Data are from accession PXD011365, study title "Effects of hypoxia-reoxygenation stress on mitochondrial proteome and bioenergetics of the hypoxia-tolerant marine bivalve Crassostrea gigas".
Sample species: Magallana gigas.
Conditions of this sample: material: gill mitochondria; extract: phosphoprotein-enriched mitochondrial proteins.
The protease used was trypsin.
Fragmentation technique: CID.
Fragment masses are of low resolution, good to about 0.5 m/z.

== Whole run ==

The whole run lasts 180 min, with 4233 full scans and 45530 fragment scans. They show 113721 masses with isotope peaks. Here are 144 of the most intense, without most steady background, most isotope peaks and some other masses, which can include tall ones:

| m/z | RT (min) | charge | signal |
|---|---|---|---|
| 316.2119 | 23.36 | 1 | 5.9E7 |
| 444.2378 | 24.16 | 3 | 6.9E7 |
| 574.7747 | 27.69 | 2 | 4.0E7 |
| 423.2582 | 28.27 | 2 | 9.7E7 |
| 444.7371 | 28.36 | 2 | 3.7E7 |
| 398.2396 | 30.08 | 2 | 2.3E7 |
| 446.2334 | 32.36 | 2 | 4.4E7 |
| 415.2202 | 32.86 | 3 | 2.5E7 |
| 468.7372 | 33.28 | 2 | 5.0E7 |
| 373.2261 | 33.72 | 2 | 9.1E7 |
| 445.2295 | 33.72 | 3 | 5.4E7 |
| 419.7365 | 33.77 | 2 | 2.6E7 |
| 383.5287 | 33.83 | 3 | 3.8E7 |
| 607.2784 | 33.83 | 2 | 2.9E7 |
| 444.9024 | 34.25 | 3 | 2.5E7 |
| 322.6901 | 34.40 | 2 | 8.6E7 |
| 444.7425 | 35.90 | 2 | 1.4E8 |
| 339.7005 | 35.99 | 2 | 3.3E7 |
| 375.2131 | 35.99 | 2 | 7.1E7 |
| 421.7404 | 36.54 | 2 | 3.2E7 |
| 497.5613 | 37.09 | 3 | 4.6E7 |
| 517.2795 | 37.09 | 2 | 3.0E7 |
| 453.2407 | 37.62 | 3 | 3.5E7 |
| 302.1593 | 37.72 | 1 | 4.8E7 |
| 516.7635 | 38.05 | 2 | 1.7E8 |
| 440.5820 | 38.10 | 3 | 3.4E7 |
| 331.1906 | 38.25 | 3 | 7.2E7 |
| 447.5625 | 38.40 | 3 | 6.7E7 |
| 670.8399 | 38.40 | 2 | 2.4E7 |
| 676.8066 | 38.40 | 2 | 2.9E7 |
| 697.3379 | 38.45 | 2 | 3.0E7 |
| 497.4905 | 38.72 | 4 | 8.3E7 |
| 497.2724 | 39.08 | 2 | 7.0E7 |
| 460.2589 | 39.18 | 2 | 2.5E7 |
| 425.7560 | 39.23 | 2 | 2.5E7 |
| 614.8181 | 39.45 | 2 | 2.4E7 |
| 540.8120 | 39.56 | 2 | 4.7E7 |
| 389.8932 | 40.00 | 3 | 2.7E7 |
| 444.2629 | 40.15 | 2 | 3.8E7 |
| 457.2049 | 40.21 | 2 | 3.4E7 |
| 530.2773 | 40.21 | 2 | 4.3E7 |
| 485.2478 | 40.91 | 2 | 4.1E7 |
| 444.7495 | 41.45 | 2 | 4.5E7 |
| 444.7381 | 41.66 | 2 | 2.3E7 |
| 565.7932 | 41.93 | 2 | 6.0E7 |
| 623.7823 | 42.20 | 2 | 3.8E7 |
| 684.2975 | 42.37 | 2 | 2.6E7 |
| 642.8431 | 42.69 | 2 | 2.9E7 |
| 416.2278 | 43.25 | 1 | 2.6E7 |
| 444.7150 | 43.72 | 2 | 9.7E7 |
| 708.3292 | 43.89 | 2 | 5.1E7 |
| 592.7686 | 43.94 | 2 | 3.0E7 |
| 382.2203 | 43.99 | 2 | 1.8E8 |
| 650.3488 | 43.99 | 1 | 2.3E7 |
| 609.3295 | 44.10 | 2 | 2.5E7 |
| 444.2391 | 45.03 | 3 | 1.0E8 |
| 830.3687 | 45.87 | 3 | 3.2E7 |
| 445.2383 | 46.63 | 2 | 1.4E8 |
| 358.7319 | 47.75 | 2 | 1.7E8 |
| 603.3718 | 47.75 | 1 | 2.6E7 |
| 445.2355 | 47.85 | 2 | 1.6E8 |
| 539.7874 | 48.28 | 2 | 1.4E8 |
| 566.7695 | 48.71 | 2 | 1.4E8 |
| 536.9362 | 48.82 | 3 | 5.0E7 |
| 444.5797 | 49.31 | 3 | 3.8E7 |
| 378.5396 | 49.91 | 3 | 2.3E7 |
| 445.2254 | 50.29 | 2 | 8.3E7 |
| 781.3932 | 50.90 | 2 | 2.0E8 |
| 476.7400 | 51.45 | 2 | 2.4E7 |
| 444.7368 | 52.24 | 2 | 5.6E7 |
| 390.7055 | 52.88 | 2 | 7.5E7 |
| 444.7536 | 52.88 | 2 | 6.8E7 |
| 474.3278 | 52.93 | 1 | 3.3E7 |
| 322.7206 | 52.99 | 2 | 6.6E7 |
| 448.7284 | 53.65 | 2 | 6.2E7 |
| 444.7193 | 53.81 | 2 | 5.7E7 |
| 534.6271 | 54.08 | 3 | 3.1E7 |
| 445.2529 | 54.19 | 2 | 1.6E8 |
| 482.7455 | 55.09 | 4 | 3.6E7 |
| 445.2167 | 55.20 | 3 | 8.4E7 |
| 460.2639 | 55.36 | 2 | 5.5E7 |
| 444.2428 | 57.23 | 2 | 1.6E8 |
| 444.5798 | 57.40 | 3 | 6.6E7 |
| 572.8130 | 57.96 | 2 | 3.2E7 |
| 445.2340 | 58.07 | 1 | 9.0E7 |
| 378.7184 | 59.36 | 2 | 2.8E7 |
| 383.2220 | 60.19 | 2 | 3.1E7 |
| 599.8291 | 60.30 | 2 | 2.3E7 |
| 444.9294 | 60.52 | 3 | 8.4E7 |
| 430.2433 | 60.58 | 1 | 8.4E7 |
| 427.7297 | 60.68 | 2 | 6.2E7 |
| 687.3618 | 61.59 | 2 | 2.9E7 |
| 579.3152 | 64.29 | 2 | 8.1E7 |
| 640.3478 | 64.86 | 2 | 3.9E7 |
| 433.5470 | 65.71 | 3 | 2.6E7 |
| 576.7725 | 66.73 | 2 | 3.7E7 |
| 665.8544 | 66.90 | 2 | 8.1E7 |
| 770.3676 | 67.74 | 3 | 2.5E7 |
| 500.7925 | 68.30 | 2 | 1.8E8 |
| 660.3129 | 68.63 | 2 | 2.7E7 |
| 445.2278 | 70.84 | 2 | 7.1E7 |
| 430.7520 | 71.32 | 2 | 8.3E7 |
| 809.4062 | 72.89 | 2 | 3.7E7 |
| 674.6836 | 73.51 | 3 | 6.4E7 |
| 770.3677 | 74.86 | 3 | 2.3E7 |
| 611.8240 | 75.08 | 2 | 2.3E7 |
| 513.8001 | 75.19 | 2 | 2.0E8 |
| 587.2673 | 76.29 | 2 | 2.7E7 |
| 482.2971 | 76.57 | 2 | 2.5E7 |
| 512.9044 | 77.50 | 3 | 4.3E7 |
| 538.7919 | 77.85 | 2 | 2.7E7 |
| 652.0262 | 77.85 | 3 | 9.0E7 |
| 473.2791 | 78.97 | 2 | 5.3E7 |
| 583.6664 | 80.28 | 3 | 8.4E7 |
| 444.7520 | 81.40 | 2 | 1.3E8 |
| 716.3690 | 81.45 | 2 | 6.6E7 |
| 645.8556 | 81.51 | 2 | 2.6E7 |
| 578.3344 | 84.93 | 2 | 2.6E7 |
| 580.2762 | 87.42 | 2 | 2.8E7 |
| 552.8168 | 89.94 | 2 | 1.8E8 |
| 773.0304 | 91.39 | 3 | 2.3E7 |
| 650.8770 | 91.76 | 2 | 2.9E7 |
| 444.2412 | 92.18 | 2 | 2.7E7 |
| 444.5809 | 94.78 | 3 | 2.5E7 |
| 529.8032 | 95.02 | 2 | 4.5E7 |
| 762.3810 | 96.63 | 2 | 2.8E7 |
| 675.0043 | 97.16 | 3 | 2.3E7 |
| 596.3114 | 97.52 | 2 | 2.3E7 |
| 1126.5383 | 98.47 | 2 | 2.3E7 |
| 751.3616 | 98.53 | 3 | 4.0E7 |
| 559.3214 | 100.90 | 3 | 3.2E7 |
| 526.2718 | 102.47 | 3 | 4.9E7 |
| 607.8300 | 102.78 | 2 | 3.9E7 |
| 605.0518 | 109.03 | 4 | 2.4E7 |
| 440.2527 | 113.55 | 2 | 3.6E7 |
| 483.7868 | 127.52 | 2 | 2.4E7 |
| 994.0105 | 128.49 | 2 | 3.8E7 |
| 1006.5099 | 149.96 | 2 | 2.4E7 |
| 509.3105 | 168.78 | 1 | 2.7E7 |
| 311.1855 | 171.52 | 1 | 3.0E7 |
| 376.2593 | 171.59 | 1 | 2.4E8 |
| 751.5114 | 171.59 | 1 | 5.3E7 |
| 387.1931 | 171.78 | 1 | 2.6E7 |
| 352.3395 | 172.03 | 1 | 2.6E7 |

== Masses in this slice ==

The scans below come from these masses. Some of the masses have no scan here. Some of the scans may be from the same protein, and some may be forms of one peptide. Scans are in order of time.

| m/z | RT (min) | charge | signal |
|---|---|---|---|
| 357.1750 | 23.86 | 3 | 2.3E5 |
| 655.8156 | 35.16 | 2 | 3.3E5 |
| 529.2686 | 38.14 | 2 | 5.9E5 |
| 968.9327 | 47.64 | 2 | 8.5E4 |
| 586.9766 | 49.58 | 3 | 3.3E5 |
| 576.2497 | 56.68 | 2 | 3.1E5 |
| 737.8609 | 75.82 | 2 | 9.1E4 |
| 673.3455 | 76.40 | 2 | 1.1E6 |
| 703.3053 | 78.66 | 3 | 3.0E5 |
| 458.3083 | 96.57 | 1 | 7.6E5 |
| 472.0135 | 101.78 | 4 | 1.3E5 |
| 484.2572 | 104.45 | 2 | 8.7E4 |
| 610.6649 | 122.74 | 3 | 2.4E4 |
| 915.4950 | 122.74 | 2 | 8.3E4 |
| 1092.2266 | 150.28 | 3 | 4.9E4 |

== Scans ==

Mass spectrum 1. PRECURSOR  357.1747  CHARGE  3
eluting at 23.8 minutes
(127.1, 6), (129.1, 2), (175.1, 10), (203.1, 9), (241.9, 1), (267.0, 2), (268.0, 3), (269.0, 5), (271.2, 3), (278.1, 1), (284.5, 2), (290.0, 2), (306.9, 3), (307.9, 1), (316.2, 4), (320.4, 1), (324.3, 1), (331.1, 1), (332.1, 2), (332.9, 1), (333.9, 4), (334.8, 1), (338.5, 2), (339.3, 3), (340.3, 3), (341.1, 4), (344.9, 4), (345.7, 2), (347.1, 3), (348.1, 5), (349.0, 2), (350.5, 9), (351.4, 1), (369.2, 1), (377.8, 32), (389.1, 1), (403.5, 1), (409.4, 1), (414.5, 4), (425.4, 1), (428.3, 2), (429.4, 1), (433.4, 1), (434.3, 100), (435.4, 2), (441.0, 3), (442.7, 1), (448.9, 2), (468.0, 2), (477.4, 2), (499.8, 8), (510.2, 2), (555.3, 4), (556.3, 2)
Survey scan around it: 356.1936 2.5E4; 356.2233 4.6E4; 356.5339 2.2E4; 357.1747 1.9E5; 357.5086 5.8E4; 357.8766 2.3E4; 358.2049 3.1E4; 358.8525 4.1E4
Sequence: AMLPEESHR
Match confidence: 65%
Runners-up: none of these (35%)
From: Uncharacterized protein (A0A8W8KEI9, Magallana gigas), if the peptide is right
Ion assignments:
175.1 y1
203.1 b2
316.2 b3
377.8 y6++
434.3 y7++
499.8 y8++

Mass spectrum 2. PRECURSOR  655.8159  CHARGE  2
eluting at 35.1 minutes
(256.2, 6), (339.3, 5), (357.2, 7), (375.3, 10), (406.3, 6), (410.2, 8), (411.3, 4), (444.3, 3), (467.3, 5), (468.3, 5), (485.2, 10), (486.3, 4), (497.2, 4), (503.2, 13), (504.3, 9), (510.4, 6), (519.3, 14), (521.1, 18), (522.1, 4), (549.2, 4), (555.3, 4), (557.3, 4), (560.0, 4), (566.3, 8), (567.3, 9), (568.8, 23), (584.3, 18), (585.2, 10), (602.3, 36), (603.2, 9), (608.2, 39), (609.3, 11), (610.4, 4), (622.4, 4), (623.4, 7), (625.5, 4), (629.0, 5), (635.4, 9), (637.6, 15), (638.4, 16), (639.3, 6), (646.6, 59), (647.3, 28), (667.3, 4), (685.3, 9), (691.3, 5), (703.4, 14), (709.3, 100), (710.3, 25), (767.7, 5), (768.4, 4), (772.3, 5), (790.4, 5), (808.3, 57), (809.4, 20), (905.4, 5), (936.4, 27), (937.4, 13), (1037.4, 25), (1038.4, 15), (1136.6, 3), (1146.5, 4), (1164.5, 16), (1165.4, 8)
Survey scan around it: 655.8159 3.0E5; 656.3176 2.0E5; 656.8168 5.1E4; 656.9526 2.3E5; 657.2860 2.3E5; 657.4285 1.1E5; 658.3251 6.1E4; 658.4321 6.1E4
Sequence: SSVTQVTSDC[+57.0215]VK
Match confidence: 99%
From: NADH dehydrogenase (A0A8W8KDS5, Magallana gigas)
Ion assignments:
256.2 b3-H2O
357.2 b4-H2O
375.3 b4
406.3 y3
485.2 b5-H2O
503.2 b5
519.3 y9++
521.1 y4
522.1 y4 isotope
568.8 y10++
584.3 b6-H2O
602.3 b6
603.2 b6 isotope
608.2 y5
609.3 y5 isotope
646.6 prec-H2O++
685.3 b7-H2O
691.3 y6-H2O
703.4 b7
709.3 y6
710.3 y6 isotope
772.3 b8-H2O
808.3 y7
809.4 y7 isotope
905.4 b9
936.4 y8
937.4 y8 isotope
1037.4 y9
1038.4 y9 isotope
1136.6 y10
1146.5 b11-H2O
1164.5 b11
1165.4 b11 isotope

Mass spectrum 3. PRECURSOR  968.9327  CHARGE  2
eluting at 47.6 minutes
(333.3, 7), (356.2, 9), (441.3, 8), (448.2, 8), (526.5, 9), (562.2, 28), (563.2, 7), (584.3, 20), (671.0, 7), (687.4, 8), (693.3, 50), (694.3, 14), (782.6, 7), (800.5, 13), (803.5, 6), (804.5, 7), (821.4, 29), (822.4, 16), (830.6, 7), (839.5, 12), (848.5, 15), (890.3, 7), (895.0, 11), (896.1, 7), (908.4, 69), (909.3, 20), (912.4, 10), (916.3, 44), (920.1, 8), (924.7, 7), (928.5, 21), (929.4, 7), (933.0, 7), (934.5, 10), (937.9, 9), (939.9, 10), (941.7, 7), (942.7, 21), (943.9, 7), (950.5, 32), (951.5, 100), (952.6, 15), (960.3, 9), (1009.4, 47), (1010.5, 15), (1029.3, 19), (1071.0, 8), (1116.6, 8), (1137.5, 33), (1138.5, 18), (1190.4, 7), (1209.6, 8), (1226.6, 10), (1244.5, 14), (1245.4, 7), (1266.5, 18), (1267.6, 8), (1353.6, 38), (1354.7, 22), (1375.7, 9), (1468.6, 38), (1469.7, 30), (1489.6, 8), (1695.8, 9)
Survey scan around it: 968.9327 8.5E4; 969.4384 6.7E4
Sequence: LQNIDSEQTSQMNDSAR
Match confidence: 99%
From: Golgin subfamily A conserved domain-containing protein (A0A8W8KRJ3, Magallana gigas)
Ion assignments:
333.3 y3
356.2 b3
441.3 a4
448.2 y4
562.2 y5
563.2 y5 isotope
584.3 b5
693.3 y6
694.3 y6 isotope
800.5 b7
803.5 y7-H2O
804.5 y7-NH3
821.4 y7
822.4 y7 isotope
839.5 y15-H2O++
848.5 y15++
890.3 y8-H2O
908.4 y8
909.3 y8 isotope
912.4 y16++
928.5 b8
929.4 b8 isotope
1009.4 y9
1010.5 y9 isotope
1116.6 b10
1137.5 y10
1138.5 y10 isotope
1226.6 b11-H2O
1244.5 b11
1245.4 b11 isotope
1266.5 y11
1267.6 y11 isotope
1353.6 y12
1354.7 y12 isotope
1375.7 b12
1468.6 y13
1469.7 y13 isotope
1489.6 b13
1695.8 y15

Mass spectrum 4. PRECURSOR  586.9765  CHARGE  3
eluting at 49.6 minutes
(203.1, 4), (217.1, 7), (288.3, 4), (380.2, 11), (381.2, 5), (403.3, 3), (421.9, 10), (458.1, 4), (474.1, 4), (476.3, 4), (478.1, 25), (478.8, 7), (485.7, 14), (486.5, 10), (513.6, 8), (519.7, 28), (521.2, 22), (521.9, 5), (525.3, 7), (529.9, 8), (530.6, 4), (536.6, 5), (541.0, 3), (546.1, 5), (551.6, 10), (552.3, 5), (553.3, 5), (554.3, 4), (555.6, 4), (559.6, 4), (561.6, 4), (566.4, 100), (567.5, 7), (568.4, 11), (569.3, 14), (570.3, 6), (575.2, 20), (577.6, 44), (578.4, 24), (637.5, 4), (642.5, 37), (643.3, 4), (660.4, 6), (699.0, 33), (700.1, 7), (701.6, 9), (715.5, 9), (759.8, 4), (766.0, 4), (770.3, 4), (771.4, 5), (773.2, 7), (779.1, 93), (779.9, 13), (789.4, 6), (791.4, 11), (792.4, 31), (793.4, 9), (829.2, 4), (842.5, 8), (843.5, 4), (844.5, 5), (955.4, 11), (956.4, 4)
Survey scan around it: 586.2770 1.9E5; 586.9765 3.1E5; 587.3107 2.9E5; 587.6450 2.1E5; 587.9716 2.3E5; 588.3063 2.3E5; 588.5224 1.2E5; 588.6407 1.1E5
Sequence: TTC[+57.0215]LELAKPSNQQLR
Match confidence: 99%
From: Uncharacterized protein (A0A8W8KEI9, Magallana gigas)
Ion assignments:
203.1 b2
288.3 y2
421.9 y7++
476.3 b4
485.7 y8++
519.7 y13+++
521.2 y9++
551.6 b10++
577.6 y10++
642.5 y11++
699.0 y12++
771.4 b7-H2O
779.1 y13++
789.4 b7
842.5 y7
843.5 y7 isotope

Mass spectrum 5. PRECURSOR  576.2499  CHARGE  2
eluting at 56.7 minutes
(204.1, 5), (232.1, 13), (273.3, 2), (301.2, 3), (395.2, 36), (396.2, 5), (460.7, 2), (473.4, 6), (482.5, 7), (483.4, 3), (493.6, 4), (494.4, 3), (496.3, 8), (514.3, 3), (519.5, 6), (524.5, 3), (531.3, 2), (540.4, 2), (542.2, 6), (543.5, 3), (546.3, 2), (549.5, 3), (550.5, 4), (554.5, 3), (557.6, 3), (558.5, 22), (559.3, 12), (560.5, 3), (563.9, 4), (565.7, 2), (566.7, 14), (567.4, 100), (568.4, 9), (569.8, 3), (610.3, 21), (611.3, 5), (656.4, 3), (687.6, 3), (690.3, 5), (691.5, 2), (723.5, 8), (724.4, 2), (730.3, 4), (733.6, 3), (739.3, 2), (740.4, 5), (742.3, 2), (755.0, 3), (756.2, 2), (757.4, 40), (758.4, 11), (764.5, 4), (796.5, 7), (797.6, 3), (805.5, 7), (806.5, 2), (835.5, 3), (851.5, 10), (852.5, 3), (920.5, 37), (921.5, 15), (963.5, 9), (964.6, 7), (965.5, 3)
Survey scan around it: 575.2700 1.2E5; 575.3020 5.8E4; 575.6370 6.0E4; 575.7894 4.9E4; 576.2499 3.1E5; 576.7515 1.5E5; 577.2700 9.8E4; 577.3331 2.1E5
Sequence: C[+57.0215]AYFNTYGR
Match confidence: 99%
From: Uncharacterized protein (A0A8W8KEI9, Magallana gigas)
Ion assignments:
204.1 a2
232.1 b2 or y2
395.2 y3 or b3
496.3 y4
514.3 a4
542.2 b4
567.4 prec-H2O++
610.3 y5
611.3 y5 isotope
656.4 b5
757.4 y6
758.4 y6 isotope
920.5 y7
921.5 y7 isotope

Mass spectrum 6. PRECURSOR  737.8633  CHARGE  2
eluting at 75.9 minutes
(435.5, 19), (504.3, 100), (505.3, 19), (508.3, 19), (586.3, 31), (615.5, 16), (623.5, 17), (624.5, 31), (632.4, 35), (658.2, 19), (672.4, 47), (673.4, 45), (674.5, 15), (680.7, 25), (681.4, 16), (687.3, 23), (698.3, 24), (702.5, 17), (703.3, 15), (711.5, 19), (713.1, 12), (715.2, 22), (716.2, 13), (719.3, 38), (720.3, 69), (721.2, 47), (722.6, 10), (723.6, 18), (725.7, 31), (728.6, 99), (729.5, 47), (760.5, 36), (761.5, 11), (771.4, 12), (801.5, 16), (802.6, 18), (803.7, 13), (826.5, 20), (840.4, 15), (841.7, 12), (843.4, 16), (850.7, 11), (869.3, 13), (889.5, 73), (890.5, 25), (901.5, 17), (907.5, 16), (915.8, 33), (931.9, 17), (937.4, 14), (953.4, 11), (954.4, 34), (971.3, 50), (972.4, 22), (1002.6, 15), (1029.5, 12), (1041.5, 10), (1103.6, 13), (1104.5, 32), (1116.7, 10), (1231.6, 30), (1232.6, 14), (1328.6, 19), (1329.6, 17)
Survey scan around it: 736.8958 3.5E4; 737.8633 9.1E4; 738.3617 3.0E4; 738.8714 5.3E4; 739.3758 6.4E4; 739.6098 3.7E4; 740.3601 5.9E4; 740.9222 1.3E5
Sequence: NEDNLEQQPFLK
Match confidence: 99%
From: a variant or close relative of Uncharacterized protein (A0A8W8KEI9, Magallana gigas)
Ion assignments:
504.3 y4
505.3 y4 isotope
586.3 b5
632.4 y5
687.3 a6
698.3 b6-NH3
715.2 b6
716.2 b6 isotope
728.6 prec-H2O++
760.5 y6
761.5 y6 isotope
843.4 b7
889.5 y7
890.5 y7 isotope
953.4 b8-H2O
954.4 b8-NH3
971.3 b8
972.4 b8 isotope
1002.6 y8
1116.7 y9
1231.6 y10
1232.6 y10 isotope
1328.6 b11
1329.6 b11 isotope

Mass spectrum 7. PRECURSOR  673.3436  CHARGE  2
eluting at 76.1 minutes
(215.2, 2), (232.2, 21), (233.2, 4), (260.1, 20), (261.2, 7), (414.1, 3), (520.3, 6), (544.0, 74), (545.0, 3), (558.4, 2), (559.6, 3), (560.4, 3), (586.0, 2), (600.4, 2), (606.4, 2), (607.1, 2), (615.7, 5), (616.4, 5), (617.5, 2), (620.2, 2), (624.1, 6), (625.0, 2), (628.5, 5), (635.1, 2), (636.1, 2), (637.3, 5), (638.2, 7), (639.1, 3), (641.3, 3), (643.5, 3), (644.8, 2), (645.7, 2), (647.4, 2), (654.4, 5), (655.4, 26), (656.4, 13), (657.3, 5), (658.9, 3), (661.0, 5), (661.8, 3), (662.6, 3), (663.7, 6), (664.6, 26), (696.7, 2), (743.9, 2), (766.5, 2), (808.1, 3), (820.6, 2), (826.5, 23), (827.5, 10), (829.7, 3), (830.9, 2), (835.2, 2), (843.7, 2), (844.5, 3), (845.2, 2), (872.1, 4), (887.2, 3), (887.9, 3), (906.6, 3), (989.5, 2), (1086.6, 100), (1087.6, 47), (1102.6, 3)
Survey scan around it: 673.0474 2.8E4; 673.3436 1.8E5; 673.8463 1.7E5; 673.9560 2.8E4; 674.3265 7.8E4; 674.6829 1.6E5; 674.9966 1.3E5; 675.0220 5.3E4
Sequence: C[+57.0215]VPYPTGDVLPK
Match confidence: 95%
From: Pituitary tumor-transforming gene 1 protein-interacting protein (A0A8W8MEW9, Magallana gigas)
Ion assignments:
232.2 a2
260.1 b2
520.3 b4
544.0 y10++
664.6 prec-H2O++
826.5 y8
827.5 y8 isotope
1086.6 y10
1087.6 y10 isotope
1102.6 b10

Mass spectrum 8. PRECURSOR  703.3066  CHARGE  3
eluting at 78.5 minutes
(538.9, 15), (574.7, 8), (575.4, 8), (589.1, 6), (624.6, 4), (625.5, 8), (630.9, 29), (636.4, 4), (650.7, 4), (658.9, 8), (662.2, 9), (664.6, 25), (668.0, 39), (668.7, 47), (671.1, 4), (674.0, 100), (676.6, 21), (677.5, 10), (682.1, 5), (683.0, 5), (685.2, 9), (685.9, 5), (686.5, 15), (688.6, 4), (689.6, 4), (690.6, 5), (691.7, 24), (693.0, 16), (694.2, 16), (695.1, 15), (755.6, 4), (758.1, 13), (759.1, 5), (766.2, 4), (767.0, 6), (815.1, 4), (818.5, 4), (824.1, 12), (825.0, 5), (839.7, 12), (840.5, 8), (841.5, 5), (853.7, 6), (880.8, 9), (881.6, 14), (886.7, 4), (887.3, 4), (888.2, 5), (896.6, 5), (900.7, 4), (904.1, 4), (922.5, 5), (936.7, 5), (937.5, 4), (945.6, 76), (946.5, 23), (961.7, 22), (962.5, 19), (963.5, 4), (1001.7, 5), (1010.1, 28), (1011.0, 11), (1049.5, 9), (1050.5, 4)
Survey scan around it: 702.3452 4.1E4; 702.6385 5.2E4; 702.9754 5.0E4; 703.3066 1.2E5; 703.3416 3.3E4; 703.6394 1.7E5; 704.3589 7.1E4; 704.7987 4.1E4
Sequence: YGLMKDDNYQRFDNEEA
Match confidence: 70%
Runners-up: none of these (30%)
From: Pituitary tumor-transforming gene 1 protein-interacting protein (A0A8W8MEW9, Magallana gigas), if the peptide is right
Ion assignments:
575.4 b5-H2O
630.9 b15+++
674.0 b16+++
824.1 b13++
945.6 b15++
1010.1 b16++

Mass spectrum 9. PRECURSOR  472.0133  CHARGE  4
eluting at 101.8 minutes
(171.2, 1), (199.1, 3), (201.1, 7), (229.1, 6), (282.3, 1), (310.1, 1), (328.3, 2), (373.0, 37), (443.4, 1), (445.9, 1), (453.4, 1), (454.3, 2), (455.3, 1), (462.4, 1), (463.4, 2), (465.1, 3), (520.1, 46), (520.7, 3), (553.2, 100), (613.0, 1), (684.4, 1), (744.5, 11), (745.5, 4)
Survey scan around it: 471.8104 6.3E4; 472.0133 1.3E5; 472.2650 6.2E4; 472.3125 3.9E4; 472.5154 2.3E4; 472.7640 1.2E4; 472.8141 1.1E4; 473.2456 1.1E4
Sequence: YIPEEILAPIETDLIR
Match confidence: 60%
Runners-up: none of these (40%)
From: Protein aidB (CGI_10017141, K1Q7J4, Magallana gigas), if the peptide is right
Ion assignments:
201.1 y3++
465.1 b8++

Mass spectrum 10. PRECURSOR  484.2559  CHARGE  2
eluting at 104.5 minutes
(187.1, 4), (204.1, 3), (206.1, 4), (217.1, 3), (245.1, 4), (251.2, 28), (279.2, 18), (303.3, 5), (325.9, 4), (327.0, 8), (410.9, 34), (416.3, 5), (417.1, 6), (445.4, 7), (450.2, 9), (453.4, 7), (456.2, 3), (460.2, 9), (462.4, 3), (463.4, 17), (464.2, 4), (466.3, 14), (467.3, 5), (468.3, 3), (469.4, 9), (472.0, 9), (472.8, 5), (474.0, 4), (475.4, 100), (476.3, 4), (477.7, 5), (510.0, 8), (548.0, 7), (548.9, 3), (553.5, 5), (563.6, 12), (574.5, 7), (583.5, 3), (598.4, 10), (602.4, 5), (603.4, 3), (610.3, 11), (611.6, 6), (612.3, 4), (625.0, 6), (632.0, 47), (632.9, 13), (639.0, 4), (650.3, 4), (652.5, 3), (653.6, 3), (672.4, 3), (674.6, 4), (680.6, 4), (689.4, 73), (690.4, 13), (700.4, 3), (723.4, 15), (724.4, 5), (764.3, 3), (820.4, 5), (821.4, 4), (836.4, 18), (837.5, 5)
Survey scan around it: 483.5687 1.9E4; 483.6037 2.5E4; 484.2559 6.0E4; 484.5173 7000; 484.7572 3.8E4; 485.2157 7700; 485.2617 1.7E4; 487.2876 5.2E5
Sequence: unidentified

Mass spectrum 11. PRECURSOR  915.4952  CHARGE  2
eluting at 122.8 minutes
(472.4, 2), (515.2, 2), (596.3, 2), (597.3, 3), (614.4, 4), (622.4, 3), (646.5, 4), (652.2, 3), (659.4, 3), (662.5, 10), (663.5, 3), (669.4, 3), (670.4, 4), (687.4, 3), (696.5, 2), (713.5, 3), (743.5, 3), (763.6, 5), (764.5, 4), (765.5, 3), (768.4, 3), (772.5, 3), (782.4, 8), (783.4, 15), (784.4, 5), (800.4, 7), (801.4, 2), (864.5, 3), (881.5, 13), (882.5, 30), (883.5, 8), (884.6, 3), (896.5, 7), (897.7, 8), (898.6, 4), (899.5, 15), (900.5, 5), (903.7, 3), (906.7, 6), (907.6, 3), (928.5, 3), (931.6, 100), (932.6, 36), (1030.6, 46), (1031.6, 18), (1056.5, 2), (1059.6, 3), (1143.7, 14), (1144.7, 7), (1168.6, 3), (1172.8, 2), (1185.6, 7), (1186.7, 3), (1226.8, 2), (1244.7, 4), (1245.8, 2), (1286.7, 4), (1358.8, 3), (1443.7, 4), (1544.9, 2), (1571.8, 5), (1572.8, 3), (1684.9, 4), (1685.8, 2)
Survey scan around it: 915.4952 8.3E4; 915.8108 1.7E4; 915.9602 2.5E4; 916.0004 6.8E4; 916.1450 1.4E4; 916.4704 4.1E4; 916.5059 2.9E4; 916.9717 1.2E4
Sequence: WVADNTIVPATPLFSAK
Match confidence: 99%
From: non-specific serine/threonine protein kinase (A0A8W8LS04, Magallana gigas)
Ion assignments:
472.4 b4
659.4 a6
662.5 y6
663.5 y6 isotope
669.4 b6-H2O
670.4 b6-NH3
687.4 b6
763.6 y7
772.5 a7
782.4 b7-H2O
783.4 b7-NH3
784.4 b7-NH3 isotope
800.4 b7
801.4 b7 isotope
881.5 b8-H2O
882.5 b8-NH3
883.5 b8-NH3 isotope
899.5 b8
900.5 b8 isotope
931.6 y9
932.6 y9 isotope
1030.6 y10
1031.6 y10 isotope
1143.7 y11
1144.7 y11 isotope
1168.6 b11
1226.8 y12-H2O
1244.7 y12
1245.8 y12 isotope
1358.8 y13
1544.9 y15

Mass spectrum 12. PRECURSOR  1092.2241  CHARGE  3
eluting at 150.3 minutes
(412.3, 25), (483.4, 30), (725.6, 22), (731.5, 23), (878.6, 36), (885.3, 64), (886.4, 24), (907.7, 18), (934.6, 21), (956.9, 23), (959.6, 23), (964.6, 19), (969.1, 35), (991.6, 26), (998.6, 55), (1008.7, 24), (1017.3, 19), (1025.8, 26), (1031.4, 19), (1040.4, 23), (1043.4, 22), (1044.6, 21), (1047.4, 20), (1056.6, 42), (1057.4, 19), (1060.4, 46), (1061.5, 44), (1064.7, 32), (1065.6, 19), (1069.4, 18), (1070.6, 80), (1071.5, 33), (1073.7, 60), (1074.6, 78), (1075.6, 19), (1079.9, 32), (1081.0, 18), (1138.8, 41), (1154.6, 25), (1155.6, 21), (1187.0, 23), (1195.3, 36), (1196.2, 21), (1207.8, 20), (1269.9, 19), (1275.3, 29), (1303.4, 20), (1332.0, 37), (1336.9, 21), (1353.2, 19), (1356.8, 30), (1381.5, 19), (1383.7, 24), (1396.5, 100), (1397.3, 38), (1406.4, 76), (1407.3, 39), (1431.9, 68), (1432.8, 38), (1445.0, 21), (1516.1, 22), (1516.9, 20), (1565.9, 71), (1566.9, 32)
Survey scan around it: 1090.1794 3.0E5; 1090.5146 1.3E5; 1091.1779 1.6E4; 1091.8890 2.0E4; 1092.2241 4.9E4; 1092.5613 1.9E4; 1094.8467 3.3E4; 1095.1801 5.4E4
Sequence: unidentified

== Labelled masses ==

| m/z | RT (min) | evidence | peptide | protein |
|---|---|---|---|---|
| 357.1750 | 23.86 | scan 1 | AMLPEESHR (uncertain) | Uncharacterized protein (A0A8W8KEI9), if the peptide is right |
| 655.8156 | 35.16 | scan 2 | SSVTQVTSDC[+57.0215]VK | NADH dehydrogenase (A0A8W8KDS5) |
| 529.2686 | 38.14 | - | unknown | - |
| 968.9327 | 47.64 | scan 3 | LQNIDSEQTSQMNDSAR | Golgin subfamily A conserved domain-containing protein (A0A8W8KRJ3) |
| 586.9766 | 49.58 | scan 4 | TTC[+57.0215]LELAKPSNQQLR | Uncharacterized protein (A0A8W8KEI9) |
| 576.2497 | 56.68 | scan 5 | C[+57.0215]AYFNTYGR | Uncharacterized protein (A0A8W8KEI9) |
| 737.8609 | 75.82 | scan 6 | NEDNLEQQPFLK | a variant or close relative of Uncharacterized protein (A0A8W8KEI9) |
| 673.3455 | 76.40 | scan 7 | C[+57.0215]VPYPTGDVLPK | Pituitary tumor-transforming gene 1 protein-interacting protein (A0A8W8MEW9) |
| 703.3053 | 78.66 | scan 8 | YGLMKDDNYQRFDNEEA (uncertain) | Pituitary tumor-transforming gene 1 protein-interacting protein (A0A8W8MEW9), if the peptide is right |
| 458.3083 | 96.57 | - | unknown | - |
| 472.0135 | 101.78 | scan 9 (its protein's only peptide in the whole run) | YIPEEILAPIETDLIR (uncertain) | Protein aidB (K1Q7J4), if the peptide is right (rests on one peptide) |
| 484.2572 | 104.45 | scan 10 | unknown | - |
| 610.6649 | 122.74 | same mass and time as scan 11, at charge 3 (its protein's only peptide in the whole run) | WVADNTIVPATPLFSAK | non-specific serine/threonine protein kinase (A0A8W8LS04) (rests on one peptide) |
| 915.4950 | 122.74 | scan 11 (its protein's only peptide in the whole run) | WVADNTIVPATPLFSAK | non-specific serine/threonine protein kinase (A0A8W8LS04) (rests on one peptide) |
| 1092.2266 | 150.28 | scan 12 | unknown | - |

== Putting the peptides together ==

- Scans 4, 5 and 6: 3 peptides of Uncharacterized protein (A0A8W8KEI9, Magallana gigas) or of its close relatives. Scan 1 may belong here too.